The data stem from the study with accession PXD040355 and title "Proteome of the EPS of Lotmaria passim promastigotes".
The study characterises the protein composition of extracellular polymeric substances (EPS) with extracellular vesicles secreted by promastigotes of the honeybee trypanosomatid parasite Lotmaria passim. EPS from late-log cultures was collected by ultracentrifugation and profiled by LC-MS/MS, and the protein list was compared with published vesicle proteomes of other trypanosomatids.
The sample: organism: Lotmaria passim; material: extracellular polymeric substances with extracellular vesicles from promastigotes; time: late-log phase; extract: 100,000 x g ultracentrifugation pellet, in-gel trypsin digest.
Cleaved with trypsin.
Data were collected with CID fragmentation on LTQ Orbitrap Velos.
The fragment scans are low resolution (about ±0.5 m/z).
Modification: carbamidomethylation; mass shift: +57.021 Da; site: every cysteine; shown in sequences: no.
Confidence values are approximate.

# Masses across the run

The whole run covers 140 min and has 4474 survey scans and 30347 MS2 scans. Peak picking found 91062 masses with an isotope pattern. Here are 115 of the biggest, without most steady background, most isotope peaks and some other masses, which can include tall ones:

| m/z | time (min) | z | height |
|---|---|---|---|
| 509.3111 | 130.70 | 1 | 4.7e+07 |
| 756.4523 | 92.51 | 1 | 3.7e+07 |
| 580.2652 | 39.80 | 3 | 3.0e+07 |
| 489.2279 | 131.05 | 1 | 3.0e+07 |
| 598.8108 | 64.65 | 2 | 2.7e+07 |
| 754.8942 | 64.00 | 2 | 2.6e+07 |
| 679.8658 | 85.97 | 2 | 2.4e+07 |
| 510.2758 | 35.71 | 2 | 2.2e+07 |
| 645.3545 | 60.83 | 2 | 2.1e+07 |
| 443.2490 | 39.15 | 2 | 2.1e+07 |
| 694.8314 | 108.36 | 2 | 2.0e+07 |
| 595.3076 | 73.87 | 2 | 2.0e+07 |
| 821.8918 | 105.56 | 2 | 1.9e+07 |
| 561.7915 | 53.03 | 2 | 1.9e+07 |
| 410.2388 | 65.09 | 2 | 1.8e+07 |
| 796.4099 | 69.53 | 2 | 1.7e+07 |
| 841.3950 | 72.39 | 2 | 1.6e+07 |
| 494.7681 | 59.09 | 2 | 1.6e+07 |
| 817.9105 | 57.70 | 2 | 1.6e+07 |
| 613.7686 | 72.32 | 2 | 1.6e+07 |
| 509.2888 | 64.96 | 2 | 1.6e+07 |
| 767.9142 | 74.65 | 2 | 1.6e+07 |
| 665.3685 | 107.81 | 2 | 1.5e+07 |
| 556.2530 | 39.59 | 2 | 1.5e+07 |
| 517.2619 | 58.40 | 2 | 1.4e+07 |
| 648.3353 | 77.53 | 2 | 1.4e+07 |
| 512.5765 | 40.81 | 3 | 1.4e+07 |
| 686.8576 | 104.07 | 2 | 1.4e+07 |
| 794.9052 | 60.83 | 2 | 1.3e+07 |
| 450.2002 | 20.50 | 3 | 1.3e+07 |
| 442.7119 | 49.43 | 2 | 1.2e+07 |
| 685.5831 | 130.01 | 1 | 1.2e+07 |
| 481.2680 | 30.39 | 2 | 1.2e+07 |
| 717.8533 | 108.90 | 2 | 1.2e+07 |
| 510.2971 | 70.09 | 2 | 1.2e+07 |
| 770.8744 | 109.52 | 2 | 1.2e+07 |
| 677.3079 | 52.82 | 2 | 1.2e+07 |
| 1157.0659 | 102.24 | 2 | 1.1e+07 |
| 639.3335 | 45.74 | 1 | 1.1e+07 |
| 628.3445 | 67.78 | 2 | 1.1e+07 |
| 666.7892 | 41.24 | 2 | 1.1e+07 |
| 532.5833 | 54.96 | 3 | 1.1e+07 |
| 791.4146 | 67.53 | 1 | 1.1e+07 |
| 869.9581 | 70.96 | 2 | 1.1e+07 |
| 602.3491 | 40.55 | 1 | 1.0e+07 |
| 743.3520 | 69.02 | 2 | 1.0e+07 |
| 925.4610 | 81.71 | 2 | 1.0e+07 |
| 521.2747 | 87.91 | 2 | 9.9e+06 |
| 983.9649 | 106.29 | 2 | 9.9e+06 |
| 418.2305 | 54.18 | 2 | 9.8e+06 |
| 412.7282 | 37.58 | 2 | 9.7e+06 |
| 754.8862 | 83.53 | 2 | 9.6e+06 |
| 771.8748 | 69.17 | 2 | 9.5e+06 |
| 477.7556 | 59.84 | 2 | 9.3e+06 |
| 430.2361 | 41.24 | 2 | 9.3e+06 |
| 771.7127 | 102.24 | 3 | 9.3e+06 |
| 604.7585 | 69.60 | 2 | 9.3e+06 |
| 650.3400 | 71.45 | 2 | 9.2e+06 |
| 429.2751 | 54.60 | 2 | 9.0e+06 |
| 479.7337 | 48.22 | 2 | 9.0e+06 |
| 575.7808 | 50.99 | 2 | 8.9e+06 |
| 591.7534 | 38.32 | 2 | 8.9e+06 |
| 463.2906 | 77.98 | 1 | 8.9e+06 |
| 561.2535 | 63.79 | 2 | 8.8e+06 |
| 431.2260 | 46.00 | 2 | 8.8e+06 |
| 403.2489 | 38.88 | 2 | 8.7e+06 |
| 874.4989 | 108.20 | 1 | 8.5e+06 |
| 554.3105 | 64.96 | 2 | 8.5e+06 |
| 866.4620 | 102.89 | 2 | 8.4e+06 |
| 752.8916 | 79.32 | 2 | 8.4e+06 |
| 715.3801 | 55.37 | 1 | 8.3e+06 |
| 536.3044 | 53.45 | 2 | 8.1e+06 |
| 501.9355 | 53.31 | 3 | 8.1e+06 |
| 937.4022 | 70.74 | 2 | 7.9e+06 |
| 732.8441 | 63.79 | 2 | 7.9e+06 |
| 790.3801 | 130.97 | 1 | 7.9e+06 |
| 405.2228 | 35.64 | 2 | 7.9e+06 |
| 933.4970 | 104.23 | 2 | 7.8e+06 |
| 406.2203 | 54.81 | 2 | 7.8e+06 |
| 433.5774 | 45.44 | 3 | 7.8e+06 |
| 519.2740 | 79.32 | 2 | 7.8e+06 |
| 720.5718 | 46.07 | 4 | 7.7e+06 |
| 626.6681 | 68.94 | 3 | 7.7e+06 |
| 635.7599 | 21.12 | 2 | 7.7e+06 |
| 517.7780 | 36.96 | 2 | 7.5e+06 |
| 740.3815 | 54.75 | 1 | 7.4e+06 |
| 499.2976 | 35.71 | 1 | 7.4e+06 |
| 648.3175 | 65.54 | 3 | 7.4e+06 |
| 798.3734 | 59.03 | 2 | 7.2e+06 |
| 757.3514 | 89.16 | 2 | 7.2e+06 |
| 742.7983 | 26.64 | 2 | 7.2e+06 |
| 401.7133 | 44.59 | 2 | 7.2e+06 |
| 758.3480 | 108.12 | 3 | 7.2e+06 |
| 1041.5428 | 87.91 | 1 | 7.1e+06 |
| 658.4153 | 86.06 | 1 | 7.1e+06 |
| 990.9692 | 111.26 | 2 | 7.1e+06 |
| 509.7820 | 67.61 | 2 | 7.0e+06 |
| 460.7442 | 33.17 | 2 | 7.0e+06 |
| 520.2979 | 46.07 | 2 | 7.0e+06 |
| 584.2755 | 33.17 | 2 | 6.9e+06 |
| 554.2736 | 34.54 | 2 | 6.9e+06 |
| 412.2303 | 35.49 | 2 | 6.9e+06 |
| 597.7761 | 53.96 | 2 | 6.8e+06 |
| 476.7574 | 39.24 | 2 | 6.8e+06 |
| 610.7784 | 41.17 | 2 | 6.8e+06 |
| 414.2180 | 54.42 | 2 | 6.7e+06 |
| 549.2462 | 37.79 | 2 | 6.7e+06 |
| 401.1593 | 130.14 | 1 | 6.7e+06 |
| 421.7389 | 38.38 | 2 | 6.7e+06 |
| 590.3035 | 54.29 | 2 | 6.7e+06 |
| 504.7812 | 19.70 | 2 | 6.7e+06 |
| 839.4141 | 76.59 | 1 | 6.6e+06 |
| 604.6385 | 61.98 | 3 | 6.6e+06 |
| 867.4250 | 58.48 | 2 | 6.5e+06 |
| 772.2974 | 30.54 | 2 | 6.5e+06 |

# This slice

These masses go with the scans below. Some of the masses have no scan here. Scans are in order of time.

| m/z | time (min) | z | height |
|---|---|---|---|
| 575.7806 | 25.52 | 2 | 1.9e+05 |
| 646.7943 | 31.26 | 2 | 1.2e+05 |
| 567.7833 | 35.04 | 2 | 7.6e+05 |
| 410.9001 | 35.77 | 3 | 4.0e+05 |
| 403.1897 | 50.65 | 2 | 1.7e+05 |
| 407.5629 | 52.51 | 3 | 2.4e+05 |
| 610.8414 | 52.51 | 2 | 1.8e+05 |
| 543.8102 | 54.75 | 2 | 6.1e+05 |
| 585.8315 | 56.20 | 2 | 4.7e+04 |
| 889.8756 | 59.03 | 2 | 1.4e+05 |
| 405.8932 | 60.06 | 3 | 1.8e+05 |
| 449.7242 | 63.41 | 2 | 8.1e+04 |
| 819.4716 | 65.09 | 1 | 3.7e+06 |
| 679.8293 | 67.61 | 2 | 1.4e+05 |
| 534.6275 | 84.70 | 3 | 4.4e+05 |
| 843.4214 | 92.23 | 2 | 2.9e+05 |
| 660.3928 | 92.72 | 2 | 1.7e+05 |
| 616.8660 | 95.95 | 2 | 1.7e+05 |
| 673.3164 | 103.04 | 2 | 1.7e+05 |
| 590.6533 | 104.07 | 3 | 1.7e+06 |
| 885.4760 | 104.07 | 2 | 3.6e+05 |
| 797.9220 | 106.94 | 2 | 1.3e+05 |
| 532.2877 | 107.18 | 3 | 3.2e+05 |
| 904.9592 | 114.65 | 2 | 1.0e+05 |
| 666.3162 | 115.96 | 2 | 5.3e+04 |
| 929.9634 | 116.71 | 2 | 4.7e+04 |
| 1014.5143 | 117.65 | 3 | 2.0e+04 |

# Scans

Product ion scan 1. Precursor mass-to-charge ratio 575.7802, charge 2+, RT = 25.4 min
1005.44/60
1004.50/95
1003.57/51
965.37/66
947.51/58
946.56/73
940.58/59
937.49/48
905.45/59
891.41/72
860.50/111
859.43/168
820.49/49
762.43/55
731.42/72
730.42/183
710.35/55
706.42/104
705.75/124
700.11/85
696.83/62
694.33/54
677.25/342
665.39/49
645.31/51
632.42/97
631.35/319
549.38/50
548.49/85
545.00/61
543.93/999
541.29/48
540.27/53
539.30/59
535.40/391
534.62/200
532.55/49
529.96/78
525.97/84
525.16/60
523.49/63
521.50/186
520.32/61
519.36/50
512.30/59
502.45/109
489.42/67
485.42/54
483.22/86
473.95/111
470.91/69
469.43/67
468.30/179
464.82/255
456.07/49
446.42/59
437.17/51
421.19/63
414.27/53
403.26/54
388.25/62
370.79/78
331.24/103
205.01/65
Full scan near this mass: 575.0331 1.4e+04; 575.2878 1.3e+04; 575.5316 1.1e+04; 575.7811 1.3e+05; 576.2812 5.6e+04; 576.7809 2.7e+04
Proposed peptides: {"M(+15.99)GSEVYHALK": "near certain, 99%"}
Identified fragments: y3 (331.24), y4 (468.30), y5 (631.35), y6 (730.42), y7 (859.43), y8 (946.56), y8(2+) (473.95), y9 (1003.57), y9(2+) (502.45), b2 (205.01), b4 (421.19), b5 (520.32), b8 (891.41), b9 (1004.50), y8-H2O(2+) (464.82), b4-H2O (403.26), y4 isotope (469.43), y5 isotope (632.42), y6 isotope (731.42), y7 isotope (860.50), b9 isotope (1005.44)

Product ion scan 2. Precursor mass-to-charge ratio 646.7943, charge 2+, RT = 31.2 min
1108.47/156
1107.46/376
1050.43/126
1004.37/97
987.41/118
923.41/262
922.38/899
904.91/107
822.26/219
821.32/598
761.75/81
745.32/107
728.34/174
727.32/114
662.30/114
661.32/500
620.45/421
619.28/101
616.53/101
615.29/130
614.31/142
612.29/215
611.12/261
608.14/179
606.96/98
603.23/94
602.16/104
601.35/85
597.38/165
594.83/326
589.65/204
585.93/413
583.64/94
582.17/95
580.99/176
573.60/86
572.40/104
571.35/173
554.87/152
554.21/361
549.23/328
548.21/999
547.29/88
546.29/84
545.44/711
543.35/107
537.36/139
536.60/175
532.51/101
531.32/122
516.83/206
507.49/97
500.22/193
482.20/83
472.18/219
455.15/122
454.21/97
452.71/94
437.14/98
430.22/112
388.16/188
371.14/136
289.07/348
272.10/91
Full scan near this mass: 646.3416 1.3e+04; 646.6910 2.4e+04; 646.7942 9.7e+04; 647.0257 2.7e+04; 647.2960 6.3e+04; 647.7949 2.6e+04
Proposed peptides: {"NAGQTCICVNR": "near certain, 99%"}
Identified fragments: y2 (289.07), y3 (388.16), y4 (548.21), y5 (661.32), y6 (821.32), y7 (922.38), y8 (1050.43), y9 (1107.46), y9(2+) (554.21), b4 (371.14), b5 (472.18), b7 (745.32), b9 (1004.37), y2-NH3 (272.10), b5-H2O (454.21), b5-NH3 (455.15), b7-H2O (727.32), b9-NH3 (987.41), y4 isotope (549.23), y5 isotope (662.30), y6 isotope (822.26), y7 isotope (923.41), y9 isotope (1108.47)

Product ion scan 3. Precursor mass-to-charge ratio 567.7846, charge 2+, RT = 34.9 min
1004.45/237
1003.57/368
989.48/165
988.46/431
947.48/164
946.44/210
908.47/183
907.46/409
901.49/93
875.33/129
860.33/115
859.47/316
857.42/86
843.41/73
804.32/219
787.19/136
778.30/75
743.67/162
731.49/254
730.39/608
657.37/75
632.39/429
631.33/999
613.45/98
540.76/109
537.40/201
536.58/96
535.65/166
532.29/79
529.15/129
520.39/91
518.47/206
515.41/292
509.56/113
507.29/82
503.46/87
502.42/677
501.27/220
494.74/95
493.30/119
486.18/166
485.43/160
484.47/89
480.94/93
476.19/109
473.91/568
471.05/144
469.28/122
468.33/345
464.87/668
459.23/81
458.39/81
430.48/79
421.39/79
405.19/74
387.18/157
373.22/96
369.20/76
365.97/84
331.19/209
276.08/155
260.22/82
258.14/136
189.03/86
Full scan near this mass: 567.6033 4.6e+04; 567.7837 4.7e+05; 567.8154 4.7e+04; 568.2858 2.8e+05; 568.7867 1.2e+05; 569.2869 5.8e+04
Relative to scan 1, the neutral mass is about 15.99 Da lighter. Shared peaks include that scan's y4, y5, y6, y7, y8, y8(2+), y9 and y9(2+). Shifted by that mass: scan 1's b2 to 189.03, b4 to 405.19, b8 to 875.33, b9 to 988.46.
Proposed peptides: {"MGSEVYHALK": "near certain, 99%"}
Identified fragments: y2 (260.22), y3 (331.19), y4 (468.33), y5 (631.33), y6 (730.39), y7 (859.47), y7(2+) (430.48), y8 (946.44), y8(2+) (473.91), y9 (1003.57), y9(2+) (502.42), b2 (189.03), b3 (276.08), b4 (405.19), b7 (804.32), b8 (875.33), b9 (988.46), y7-H2O(2+) (421.39), b3-H2O (258.14), b4-H2O (387.18), b5-H2O (486.18), b8-H2O (857.42), a5 (476.19), y4 isotope (469.28), y5 isotope (632.39), y6 isotope (731.49), y7 isotope (860.33), b9 isotope (989.48), y9 isotope (1004.45)

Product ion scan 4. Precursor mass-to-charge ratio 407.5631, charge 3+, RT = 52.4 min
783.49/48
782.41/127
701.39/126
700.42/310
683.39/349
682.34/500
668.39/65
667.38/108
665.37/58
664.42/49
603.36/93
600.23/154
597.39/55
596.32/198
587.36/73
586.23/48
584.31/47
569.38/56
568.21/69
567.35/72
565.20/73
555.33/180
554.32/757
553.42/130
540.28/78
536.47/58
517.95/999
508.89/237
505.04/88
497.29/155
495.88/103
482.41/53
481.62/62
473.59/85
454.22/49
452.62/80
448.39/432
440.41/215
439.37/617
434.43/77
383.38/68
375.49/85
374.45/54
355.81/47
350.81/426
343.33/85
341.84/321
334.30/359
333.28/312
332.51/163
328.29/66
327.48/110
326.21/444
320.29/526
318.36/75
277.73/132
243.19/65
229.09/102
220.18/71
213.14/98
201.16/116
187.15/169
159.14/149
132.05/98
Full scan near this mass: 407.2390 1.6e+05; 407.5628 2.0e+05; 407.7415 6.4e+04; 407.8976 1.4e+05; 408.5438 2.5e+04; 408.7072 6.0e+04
Proposed peptides: {"VLLLIDDEYK": "very likely, 90%"}
Identified fragments: y4 (554.32), y4(2+) (277.73), y7(2+) (448.39), y8(2+) (505.04), b2 (213.14), b3 (326.21), b6 (667.38), b6(2+) (334.30), y3 or b4 (439.37), y6 or b7 (782.41), y4 isotope (555.33)

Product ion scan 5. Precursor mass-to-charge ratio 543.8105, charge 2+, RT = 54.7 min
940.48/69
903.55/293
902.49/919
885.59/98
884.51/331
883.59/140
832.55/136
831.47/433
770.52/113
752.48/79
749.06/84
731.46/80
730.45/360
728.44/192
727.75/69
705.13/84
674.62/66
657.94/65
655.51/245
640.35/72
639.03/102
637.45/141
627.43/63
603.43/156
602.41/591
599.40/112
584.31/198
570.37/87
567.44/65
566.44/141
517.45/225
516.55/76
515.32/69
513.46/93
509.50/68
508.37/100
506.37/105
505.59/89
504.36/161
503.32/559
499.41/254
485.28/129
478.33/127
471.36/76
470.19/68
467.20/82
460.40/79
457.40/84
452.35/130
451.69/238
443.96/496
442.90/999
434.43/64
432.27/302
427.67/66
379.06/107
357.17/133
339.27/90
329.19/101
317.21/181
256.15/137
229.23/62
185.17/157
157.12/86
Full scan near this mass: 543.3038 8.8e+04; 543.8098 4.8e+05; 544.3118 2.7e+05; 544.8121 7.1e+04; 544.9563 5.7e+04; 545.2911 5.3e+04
Proposed peptides: unidentified

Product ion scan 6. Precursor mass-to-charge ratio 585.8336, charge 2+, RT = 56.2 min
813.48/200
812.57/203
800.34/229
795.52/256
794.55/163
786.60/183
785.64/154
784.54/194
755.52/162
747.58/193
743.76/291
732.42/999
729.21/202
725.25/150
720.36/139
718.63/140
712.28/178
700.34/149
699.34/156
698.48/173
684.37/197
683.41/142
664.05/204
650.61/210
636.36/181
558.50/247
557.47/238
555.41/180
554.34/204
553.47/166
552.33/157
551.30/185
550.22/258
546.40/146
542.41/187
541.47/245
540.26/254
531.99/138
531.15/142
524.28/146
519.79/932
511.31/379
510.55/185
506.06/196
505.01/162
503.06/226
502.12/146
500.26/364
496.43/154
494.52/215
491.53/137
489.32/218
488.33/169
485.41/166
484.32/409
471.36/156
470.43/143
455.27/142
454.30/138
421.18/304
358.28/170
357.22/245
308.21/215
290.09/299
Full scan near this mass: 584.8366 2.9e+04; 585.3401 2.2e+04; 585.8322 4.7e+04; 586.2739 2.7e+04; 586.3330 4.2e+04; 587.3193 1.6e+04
Proposed peptides: no peptide assigned

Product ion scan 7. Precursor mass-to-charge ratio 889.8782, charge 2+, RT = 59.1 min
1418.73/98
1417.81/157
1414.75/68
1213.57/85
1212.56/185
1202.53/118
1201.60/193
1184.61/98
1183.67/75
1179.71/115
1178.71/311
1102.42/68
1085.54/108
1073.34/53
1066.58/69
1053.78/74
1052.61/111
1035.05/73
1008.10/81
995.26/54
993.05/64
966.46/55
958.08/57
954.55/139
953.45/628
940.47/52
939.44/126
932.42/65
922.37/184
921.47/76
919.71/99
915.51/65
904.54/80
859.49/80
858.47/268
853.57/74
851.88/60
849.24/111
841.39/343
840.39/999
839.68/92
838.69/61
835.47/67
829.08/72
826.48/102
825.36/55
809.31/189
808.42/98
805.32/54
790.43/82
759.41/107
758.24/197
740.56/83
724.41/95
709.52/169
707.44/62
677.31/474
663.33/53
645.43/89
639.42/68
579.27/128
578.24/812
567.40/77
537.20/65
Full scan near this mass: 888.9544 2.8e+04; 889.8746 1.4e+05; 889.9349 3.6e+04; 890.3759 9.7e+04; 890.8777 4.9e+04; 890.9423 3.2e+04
Proposed peptides: {"YSNSDCVIYVGCGER": "near certain, 99%"}
Identified fragments: y5 (578.24), y6 (677.31), y7 (840.39), y8 (953.45), y9 (1052.61), y10 (1212.56), y12 (1414.75), b8 (939.44), b9 (1102.42), b10 (1201.60), b7-NH3 (809.31), b8-H2O (921.47), b8-NH3 (922.37), b9-NH3 (1085.54), b10-H2O (1183.67), y14(2+) or b7-H2O (808.42), y5 isotope (579.27), y7 isotope (841.39), b8 isotope (940.47), y8 isotope (954.55), y9 isotope (1053.78), b10 isotope (1202.53), y10 isotope (1213.57)

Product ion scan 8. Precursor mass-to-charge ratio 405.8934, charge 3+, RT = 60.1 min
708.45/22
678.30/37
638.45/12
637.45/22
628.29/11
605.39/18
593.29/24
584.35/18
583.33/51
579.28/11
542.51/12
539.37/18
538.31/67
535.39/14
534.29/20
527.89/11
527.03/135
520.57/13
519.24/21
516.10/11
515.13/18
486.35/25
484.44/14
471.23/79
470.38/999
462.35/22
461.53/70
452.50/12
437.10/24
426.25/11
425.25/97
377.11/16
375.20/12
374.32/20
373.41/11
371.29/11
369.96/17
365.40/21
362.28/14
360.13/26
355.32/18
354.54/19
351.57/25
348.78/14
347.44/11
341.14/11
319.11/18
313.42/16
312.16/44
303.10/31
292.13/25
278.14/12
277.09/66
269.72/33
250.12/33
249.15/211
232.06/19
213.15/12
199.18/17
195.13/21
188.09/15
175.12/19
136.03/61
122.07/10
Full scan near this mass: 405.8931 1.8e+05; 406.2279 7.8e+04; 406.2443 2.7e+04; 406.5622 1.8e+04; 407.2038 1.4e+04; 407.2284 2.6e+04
Proposed peptides: {"YICAAVLLHR": "near certain, 99%"}
Identified fragments: y2 (312.16), y3 (425.25), y4 (538.31), y4(2+) (269.72), y5 (637.45), y6 (708.45), y8(2+) (470.38), y9(2+) (527.03), b2 (277.09), b3 (437.10), b6 (678.30), a2 (249.15), y3 isotope (426.25), y4 isotope (539.37), y5 isotope (638.45)

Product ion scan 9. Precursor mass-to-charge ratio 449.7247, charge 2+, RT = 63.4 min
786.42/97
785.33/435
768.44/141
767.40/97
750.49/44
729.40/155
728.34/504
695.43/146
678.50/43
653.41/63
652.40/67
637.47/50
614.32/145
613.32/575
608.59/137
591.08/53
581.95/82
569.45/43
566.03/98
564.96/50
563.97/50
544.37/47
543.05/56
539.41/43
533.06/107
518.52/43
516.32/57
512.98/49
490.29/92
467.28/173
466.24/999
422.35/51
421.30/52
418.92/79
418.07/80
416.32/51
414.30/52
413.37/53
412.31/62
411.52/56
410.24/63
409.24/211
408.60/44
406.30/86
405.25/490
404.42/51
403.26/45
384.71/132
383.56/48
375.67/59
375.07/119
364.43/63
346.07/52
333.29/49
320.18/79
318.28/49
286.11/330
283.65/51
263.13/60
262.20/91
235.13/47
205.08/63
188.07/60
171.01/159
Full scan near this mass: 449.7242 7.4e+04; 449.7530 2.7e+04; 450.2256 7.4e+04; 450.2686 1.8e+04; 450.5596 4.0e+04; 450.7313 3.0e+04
Proposed peptides: {"LGDFGFSR": "very likely, 95%"}
Identified fragments: y2 (262.20), y3 (409.24), y4 (466.24), y5 (613.32), y6 (728.34), y7 (785.33), b2 (171.01), b3 (286.11), b5 (490.29), y7-H2O (767.40), y3 isotope (410.24), y4 isotope (467.28), y5 isotope (614.32), y6 isotope (729.40), y7 isotope (786.42)

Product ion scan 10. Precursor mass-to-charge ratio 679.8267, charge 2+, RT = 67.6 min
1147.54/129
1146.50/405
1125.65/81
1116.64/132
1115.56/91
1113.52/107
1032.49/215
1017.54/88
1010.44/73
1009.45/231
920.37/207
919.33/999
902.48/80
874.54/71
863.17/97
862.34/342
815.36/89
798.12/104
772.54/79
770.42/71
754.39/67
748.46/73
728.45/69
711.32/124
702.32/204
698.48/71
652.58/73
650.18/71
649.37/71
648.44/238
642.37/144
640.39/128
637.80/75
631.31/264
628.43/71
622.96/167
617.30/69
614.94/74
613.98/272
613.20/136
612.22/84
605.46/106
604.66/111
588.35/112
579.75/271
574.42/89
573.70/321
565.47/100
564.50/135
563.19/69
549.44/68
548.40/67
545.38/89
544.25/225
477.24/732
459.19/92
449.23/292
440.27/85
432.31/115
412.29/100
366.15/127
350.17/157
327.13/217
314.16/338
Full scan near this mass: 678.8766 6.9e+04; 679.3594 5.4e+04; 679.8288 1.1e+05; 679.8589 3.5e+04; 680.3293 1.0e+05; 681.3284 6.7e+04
Proposed peptides: {"LVNLGCASGHPSF": "near certain, 99%"}
Identified fragments: y3 (350.17), y5 (544.25), y6 (631.31), y7 (702.32), y8 (862.34), y9 (919.33), y10 (1032.49), y11 (1146.50), y11(2+) (573.70), b3 (327.13), b4 (440.27), b7 (728.45), b8 (815.36), b10 (1009.45), b6-NH3 (640.39), b7-NH3 (711.32), a4 (412.29), y5 isotope (545.38), y8 isotope (863.17), y9 isotope (920.37), b10 isotope (1010.44), y11 isotope (1147.54)

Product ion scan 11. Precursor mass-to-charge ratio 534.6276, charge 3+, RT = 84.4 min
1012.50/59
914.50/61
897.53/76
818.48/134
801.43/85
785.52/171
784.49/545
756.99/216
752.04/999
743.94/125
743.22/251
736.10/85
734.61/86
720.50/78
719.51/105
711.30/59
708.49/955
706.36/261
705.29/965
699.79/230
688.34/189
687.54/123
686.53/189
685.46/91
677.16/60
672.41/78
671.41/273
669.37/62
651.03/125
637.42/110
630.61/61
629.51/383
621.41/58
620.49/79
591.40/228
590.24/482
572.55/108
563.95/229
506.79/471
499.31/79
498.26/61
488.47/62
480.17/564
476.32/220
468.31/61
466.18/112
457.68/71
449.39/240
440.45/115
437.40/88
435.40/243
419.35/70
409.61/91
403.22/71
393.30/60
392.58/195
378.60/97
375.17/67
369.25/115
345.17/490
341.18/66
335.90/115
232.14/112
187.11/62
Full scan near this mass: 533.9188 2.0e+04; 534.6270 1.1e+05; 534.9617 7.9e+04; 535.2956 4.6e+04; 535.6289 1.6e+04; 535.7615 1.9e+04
Proposed peptides: {"VSDKIQLLDNMLGR": "near certain, 99%"}
Identified fragments: y2 (232.14), y3 (345.17), y4 (476.32), y5 (590.24), y6 (705.29), y7 (818.48), y7(2+) (409.61), y8(2+) (466.18), y11(2+) (651.03), y12(2+) (708.49), y13(2+) (752.04), b2 (187.11), b6 (671.41), b7 (784.49), b8 (897.53), b8(2+) (449.39), b9 (1012.50), b9(2+) (506.79), b10(2+) (563.95), b11(2+) (629.51), y6-NH3 (688.34), y7-NH3 (801.43), y8-NH3 (914.50), b8-H2O(2+) (440.45), b11-H2O(2+) (620.49), y5 isotope (591.40), b6 isotope (672.41), y6 isotope (706.36), b7 isotope (785.52)

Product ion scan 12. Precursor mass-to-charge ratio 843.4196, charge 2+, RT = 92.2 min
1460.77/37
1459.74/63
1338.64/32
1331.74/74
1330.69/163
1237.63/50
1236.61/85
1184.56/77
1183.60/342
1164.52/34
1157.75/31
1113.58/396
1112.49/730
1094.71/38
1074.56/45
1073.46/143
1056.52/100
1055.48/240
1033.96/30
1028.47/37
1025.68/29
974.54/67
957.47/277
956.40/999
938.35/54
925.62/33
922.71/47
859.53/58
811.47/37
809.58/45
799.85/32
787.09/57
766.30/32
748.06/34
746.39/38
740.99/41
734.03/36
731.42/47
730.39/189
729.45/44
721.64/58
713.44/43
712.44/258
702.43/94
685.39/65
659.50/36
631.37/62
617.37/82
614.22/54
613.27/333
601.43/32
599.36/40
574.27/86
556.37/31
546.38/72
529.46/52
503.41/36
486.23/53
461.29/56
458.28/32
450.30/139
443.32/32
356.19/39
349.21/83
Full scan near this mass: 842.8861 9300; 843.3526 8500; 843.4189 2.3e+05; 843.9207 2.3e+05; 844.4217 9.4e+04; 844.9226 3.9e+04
Proposed peptides: {"ILEFAGVEDVYTSSR": "near certain, 99%"}
Identified fragments: y3 (349.21), y4 (450.30), y5 (613.27), y8 (956.40), y9 (1055.48), y10 (1112.49), y11 (1183.60), y12 (1330.69), y13 (1459.74), b3 (356.19), b4 (503.41), b5 (574.27), b6 (631.37), b7 (730.39), b8 (859.53), b9 (974.54), b10 (1073.46), b11 (1236.61), y8-H2O (938.35), b5-H2O (556.37), a5 (546.38), a7 (702.43), y6 or b7-H2O (712.44), y5 isotope (614.22), b7 isotope (731.42), y8 isotope (957.47), y9 isotope (1056.52), b10 isotope (1074.56), y10 isotope (1113.58), y11 isotope (1184.56), b11 isotope (1237.63), y12 isotope (1331.74), y13 isotope (1460.77)

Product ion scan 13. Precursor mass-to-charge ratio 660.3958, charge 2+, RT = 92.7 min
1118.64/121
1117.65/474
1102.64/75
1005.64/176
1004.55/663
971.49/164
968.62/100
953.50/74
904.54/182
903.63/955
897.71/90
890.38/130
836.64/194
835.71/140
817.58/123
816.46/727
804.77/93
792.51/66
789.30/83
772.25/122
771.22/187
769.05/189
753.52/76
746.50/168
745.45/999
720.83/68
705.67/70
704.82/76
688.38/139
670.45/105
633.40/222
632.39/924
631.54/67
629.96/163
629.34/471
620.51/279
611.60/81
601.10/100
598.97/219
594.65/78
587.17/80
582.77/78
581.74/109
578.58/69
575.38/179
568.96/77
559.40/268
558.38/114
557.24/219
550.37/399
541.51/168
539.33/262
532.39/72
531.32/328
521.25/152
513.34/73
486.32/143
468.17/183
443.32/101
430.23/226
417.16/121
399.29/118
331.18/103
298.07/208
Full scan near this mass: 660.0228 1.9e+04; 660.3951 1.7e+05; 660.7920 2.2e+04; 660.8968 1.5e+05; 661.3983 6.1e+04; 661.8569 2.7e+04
Proposed peptides: {"TTLTSAITTVLAK": "near certain, 99%"}
Identified fragments: y3 (331.18), y4 (430.23), y5 (531.32), y6 (632.39), y7 (745.45), y8 (816.46), y9 (903.63), y10 (1004.55), y11 (1117.65), y11(2+) (559.40), b4 (417.16), b6 (575.38), b7 (688.38), b8 (789.30), b9 (890.38), b11 (1102.64), y5-H2O (513.34), b3-H2O (298.07), b4-H2O (399.29), b5-H2O (486.32), b6-H2O (557.24), b10-H2O (971.49), y5 isotope (532.39), y6 isotope (633.40), y7 isotope (746.50), y8 isotope (817.58), y9 isotope (904.54), y10 isotope (1005.64), y11 isotope (1118.64)

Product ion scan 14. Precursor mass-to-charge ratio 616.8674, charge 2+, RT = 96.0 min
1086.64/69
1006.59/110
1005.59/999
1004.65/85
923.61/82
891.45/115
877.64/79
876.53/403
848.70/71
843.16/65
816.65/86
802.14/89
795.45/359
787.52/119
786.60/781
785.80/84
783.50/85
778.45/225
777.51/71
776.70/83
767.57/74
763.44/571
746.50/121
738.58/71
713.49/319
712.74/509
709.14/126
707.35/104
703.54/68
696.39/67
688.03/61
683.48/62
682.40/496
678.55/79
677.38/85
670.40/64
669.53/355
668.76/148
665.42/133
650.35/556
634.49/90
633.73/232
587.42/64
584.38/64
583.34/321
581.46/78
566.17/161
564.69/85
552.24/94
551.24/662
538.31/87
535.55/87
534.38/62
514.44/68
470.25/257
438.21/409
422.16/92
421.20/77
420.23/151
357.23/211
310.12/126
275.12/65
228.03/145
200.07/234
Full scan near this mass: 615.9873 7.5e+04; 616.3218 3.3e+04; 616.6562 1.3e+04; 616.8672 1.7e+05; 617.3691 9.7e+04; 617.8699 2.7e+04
Proposed peptides: {"NIELLVLQYK": "near certain, 99%"}
Identified fragments: y2 (310.12), y3 (438.21), y4 (551.24), y5 (650.35), y6 (763.44), y7 (876.53), y8 (1005.59), b2 (228.03), b3 (357.23), b4 (470.25), b5 (583.34), b6 (682.40), b7 (795.45), b8 (923.61), b9 (1086.64), y3-H2O (420.23), y4-NH3 (534.38), b6-NH3 (665.42), b7-NH3 (778.45), a2 (200.07), a7 (767.57), y4 isotope (552.24), b5 isotope (584.38), b6 isotope (683.48), y7 isotope (877.64), y8 isotope (1006.59)

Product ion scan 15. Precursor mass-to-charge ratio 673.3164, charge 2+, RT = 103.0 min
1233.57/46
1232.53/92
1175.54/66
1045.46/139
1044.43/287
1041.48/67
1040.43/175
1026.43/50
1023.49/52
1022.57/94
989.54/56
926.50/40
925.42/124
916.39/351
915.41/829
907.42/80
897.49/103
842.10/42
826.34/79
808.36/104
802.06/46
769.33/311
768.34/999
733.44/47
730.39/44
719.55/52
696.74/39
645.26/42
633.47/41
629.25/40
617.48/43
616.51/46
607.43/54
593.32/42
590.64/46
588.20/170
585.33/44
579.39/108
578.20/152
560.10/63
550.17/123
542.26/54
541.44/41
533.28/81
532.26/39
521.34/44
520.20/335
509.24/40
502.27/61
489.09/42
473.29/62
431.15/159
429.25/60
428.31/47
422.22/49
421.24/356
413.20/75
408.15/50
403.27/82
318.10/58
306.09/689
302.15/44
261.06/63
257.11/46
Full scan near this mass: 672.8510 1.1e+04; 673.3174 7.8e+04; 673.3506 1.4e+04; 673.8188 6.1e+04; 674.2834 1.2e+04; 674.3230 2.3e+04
Proposed peptides: {"LGMEFTFVDMR": "near certain, 99%"}
Identified fragments: y2 (306.09), y3 (421.24), y4 (520.20), y6 (768.34), y7 (915.41), y8 (1044.43), y9 (1175.54), y9(2+) (588.20), y10 (1232.53), b3 (302.15), b4 (431.15), b5 (578.20), b7 (826.34), b8 (925.42), b9 (1040.43), y4-H2O (502.27), y8-H2O (1026.43), b4-H2O (413.20), b7-H2O (808.36), b8-H2O (907.42), b9-H2O (1022.57), a5 (550.17), a4 or y3-H2O (403.27), y7-H2O or a8 (897.49), y3 isotope (422.22), y4 isotope (521.34), y6 isotope (769.33), y7 isotope (916.39), b8 isotope (926.50), b9-H2O isotope (1023.49), b9 isotope (1041.48), y8 isotope (1045.46), y10 isotope (1233.57)

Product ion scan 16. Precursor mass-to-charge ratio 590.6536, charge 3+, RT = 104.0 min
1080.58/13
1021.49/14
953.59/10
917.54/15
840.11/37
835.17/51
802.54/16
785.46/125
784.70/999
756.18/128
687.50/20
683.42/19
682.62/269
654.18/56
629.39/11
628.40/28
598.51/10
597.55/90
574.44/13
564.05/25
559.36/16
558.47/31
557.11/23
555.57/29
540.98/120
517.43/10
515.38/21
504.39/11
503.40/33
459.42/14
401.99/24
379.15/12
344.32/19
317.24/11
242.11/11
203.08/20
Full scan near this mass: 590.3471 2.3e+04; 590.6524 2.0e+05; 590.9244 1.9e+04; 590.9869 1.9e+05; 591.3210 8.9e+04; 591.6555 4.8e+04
Proposed peptides: {"TTGFGLIYDDLASLKR": "near certain, 99%"}
Identified fragments: y4 (503.40), y5 (574.44), y6 (687.50), y7 (802.54), y7(2+) (401.99), y8 (917.54), y9 (1080.58), y9(2+) (540.98), y10(2+) (597.55), y11(2+) (654.18), y12(2+) (682.62), y13(2+) (756.18), y14(2+) (784.70), y15(2+) (835.17), y15(3+) (557.11), b2 (203.08), y4 isotope (504.39)

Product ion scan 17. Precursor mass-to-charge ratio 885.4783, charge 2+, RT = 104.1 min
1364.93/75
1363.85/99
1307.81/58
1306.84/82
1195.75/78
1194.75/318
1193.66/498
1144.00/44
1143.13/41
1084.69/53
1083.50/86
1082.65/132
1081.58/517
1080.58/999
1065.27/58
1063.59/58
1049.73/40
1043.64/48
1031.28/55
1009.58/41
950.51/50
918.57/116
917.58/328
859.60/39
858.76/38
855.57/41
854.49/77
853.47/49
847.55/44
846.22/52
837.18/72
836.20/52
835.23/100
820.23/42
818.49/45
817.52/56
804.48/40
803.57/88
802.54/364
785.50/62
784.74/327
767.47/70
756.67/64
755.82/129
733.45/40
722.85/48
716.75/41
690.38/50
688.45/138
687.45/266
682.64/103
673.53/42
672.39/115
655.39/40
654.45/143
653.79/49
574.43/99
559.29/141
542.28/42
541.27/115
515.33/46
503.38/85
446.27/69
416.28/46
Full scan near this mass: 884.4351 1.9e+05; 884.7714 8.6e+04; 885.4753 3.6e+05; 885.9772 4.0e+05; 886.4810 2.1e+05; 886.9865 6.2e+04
The same neutral mass as scan 16, at another charge and at about the same time. Shared peaks include scan 16's y7, y8, y9, y9(2+), y12(2+), y13(2+), y14(2+) and y15(2+).
Proposed peptides: {"TTGFGLIYDDLASLKR": "near certain, 99%"}
Identified fragments: y3 (416.28), y4 (503.38), y5 (574.43), y6 (687.45), y7 (802.54), y8 (917.58), y9 (1080.58), y9(2+) (541.27), y10 (1193.66), y11 (1306.84), y12 (1363.85), y12(2+) (682.64), y13(2+) (755.82), y14(2+) (784.74), y15(2+) (835.23), b7 (690.38), b8 (853.47), y9-NH3 (1063.59), b5-H2O (446.27), b6-H2O (559.29), b7-H2O (672.39), b9-H2O (950.51), b7-H2O isotope (673.53), y6 isotope (688.45), y7 isotope (803.57), y8 isotope (918.57), y9 isotope (1081.58), y10 isotope (1194.75), y11 isotope (1307.81), y12 isotope (1364.93)

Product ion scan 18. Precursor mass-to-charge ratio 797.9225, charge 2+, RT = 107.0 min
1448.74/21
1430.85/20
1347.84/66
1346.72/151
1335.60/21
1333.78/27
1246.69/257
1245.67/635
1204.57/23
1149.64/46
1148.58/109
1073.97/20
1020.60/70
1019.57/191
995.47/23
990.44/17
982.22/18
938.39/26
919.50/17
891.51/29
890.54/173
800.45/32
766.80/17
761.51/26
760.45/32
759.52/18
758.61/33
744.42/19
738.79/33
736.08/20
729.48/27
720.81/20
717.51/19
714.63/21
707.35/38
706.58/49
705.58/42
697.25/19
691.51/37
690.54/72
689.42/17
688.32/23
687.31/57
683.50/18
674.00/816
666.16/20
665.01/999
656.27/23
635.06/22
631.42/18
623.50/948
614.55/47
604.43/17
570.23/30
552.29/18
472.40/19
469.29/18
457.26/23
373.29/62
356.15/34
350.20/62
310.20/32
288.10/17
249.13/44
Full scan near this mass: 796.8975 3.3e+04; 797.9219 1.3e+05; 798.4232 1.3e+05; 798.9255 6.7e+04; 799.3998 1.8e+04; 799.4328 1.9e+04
Proposed peptides: {"TFTPEEISSMVLLK": "near certain, 99%"}
Identified fragments: y3 (373.29), y4 (472.40), y6 (690.54), y8 (890.54), y9 (1019.57), y10 (1148.58), y11 (1245.67), y11(2+) (623.50), y12 (1346.72), y12(2+) (674.00), b2 (249.13), b3 (350.20), b12 (1335.60), b13 (1448.74), y7-NH3 (760.45), y12-H2O(2+) (665.01), b6-H2O (687.31), b7-H2O (800.45), b11-H2O (1204.57), y6 isotope (691.51), y8 isotope (891.51), y9 isotope (1020.60), y10 isotope (1149.64), y11 isotope (1246.69), y12 isotope (1347.84)

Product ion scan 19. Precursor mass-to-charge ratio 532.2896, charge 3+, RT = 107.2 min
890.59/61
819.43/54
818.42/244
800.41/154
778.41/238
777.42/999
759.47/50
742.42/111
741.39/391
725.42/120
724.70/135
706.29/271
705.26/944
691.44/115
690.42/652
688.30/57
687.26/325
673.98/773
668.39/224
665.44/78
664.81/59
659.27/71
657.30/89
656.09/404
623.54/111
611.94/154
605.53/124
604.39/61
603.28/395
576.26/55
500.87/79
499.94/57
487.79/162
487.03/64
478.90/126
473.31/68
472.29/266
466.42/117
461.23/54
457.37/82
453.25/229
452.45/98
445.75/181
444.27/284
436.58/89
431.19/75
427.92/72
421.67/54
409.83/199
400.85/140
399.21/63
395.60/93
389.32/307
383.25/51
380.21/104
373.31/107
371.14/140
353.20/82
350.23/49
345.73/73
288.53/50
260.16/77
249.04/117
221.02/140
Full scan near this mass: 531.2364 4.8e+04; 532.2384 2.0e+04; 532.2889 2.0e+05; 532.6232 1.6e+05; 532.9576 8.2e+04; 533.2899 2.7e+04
The same neutral mass as scan 18, at another charge and at about the same time. The peaks in common include scan 18's b2, b3, y3, y4, y6, y8, y11(2+) and y12(2+).
Proposed peptides: {"TFTPEEISSMVLLK": "very likely, 90%"}
Identified fragments: y2 (260.16), y3 (373.31), y4 (472.29), y5 (603.28), y6 (690.42), y6(2+) (345.73), y7 (777.42), y7(2+) (389.32), y8 (890.59), y8(2+) (445.75), y11(2+) (623.54), y12(2+) (673.98), b2 (249.04), b3 (350.23), b5 (576.26), b6 (705.26), b7 (818.42), b7(2+) (409.83), b8(2+) (453.25), b11(2+) (611.94), b12(2+) (668.39), y7-H2O(2+) (380.21), y12-H2O(2+) (664.81), b6-H2O (687.26), b7-H2O(2+) (400.85), b8-H2O(2+) (444.27), b9-H2O(2+) (487.79), b12-H2O(2+) (659.27), a2 (221.02), y4 isotope (473.31), y5 isotope (604.39), b6-H2O isotope (688.30), y6 isotope (691.44), b6 isotope (706.29), y7 isotope (778.41), b7 isotope (819.43)

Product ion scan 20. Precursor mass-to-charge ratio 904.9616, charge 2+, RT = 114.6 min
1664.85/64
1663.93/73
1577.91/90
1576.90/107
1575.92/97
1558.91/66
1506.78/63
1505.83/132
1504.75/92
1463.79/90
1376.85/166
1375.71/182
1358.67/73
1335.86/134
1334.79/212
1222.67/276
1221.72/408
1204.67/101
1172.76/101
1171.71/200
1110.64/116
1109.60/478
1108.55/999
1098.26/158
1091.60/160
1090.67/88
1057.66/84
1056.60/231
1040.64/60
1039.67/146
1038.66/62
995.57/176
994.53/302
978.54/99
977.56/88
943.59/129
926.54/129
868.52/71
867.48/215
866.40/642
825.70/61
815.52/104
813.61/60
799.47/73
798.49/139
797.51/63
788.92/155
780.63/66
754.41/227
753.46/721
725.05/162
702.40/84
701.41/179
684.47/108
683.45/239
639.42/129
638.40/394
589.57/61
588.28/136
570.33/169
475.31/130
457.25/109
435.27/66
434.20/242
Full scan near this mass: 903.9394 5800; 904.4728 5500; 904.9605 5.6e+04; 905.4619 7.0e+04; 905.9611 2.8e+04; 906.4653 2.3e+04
Proposed peptides: {"TMLELLNQLDGFEASK": "near certain, 99%"}
Identified fragments: y4 (434.20), y6 (638.40), y7 (753.46), y8 (866.40), y9 (994.53), y10 (1108.55), y11 (1221.72), y12 (1334.79), y13 (1463.79), y14 (1576.90), y14(2+) (788.92), b4 (475.31), b5 (588.28), b6 (701.41), b7 (815.52), b8 (943.59), b9 (1056.60), b10 (1171.71), b12 (1375.71), b13 (1504.75), b14 (1575.92), y9-NH3 (977.56), y10-NH3 (1091.60), y11-NH3 (1204.67), b4-H2O (457.25), b5-H2O (570.33), b6-H2O (683.45), b7-H2O (797.51), b7-NH3 (798.49), b8-NH3 (926.54), b9-H2O (1038.66), b9-NH3 (1039.67), b12-NH3 (1358.67), y4 isotope (435.27), y6 isotope (639.42), b6-H2O isotope (684.47), b6 isotope (702.40), y7 isotope (754.41), b7-NH3 isotope (799.47), y8 isotope (867.48), y9 isotope (995.57), b9-NH3 isotope (1040.64), b9 isotope (1057.66), y10 isotope (1109.60), b10 isotope (1172.76), y11 isotope (1222.67), y12 isotope (1335.86), b12 isotope (1376.85), y14 isotope (1577.91)

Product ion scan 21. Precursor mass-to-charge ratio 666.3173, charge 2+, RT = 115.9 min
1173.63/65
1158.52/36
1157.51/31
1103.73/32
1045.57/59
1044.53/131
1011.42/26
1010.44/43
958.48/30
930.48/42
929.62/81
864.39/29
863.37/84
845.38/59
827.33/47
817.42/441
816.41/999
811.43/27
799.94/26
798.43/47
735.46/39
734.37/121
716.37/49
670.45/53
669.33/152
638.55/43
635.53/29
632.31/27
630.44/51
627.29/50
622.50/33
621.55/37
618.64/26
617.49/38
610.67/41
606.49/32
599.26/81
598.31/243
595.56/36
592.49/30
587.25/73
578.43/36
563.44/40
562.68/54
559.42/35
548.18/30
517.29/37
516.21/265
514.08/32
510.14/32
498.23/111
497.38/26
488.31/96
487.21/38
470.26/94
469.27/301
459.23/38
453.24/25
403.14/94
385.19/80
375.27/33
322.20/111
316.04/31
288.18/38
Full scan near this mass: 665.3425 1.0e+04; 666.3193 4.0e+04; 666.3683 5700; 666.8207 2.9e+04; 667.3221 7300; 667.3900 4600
Proposed peptides: {"SAEDIFAEFFR": "near certain, 99%"}
Identified fragments: y2 (322.20), y3 (469.27), y4 (598.31), y5 (669.33), y6 (816.41), y7 (929.62), y8 (1044.53), y9 (1173.63), y9(2+) (587.25), b3 (288.18), b4 (403.14), b5 (516.21), b7 (734.37), b8 (863.37), b9 (1010.44), b10 (1157.51), y6-H2O (798.43), b4-H2O (385.19), b5-H2O (498.23), b7-H2O (716.37), b8-H2O (845.38), a5 (488.31), y3 isotope (470.26), b5 isotope (517.29), y4 isotope (599.26), y5 isotope (670.45), b7 isotope (735.46), y6 isotope (817.42), b8 isotope (864.39), y7 isotope (930.48), b9 isotope (1011.42), y8 isotope (1045.57)

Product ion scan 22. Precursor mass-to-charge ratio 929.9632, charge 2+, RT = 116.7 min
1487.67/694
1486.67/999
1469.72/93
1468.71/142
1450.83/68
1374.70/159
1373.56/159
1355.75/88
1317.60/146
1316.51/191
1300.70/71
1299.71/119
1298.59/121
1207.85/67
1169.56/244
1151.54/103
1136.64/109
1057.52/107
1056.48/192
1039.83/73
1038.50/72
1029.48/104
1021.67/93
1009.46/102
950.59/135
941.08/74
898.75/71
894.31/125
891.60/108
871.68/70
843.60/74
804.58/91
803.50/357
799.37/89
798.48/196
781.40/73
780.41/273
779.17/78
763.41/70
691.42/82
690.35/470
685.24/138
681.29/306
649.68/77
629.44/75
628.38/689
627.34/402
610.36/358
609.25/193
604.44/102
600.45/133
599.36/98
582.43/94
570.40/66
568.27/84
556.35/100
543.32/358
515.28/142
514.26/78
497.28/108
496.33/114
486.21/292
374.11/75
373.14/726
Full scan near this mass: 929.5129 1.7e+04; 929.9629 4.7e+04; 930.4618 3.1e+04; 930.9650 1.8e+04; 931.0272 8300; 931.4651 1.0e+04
Proposed peptides: {"DTLTEYDAFLFGIPTR": "near certain, 99%"}
Identified fragments: y3 (373.14), y4 (486.21), y5 (543.32), y6 (690.35), y7 (803.50), y8 (950.59), y9 (1021.67), y10 (1136.64), b9 (1056.48), b10 (1169.56), b11 (1316.51), b12 (1373.56), b13 (1486.67), b9-H2O (1038.50), b10-H2O (1151.54), b11-H2O (1298.59), b13-H2O (1468.71), y3 isotope (374.11), y6 isotope (691.42), y7 isotope (804.58), b9 isotope (1057.52), b11 isotope (1317.60), b12 isotope (1374.70), b13-H2O isotope (1469.72), b13 isotope (1487.67)

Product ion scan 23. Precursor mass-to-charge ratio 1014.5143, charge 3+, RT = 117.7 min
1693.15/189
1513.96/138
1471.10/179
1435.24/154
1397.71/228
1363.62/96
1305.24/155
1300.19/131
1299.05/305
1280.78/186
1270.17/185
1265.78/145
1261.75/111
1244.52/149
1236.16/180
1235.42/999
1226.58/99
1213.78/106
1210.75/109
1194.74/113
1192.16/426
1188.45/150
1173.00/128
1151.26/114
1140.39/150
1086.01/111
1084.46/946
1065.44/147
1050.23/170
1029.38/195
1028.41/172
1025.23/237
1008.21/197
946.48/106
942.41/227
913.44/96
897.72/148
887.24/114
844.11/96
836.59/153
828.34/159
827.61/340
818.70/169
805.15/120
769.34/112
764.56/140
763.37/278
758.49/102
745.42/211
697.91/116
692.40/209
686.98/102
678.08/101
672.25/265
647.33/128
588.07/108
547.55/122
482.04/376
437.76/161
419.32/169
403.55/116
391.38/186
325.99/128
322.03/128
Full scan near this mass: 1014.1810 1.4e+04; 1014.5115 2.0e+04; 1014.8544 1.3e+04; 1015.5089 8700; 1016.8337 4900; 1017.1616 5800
Proposed peptides: no peptide assigned

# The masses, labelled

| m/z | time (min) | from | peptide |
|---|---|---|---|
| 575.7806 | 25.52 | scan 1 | M(+15.99)GSEVYHALK |
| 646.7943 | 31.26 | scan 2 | NAGQTCICVNR |
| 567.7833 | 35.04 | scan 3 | MGSEVYHALK |
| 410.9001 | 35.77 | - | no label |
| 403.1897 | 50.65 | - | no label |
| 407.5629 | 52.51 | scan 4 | VLLLIDDEYK |
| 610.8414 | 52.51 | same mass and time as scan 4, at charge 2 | VLLLIDDEYK |
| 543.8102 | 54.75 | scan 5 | no label |
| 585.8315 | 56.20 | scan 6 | no label |
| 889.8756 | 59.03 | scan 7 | YSNSDCVIYVGCGER |
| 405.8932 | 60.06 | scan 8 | YICAAVLLHR |
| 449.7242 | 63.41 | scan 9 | LGDFGFSR |
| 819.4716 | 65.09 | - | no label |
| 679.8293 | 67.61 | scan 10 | LVNLGCASGHPSF |
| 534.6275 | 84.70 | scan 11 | VSDKIQLLDNMLGR |
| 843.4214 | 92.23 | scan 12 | ILEFAGVEDVYTSSR |
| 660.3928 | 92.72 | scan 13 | TTLTSAITTVLAK |
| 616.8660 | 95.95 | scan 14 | NIELLVLQYK |
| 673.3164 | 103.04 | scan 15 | LGMEFTFVDMR |
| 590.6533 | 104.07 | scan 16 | TTGFGLIYDDLASLKR |
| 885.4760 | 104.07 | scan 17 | TTGFGLIYDDLASLKR |
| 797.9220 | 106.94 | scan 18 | TFTPEEISSMVLLK |
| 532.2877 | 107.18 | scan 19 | TFTPEEISSMVLLK |
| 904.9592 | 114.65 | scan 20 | TMLELLNQLDGFEASK |
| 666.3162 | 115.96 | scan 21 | SAEDIFAEFFR |
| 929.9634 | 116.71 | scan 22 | DTLTEYDAFLFGIPTR |
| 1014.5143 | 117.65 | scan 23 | no label |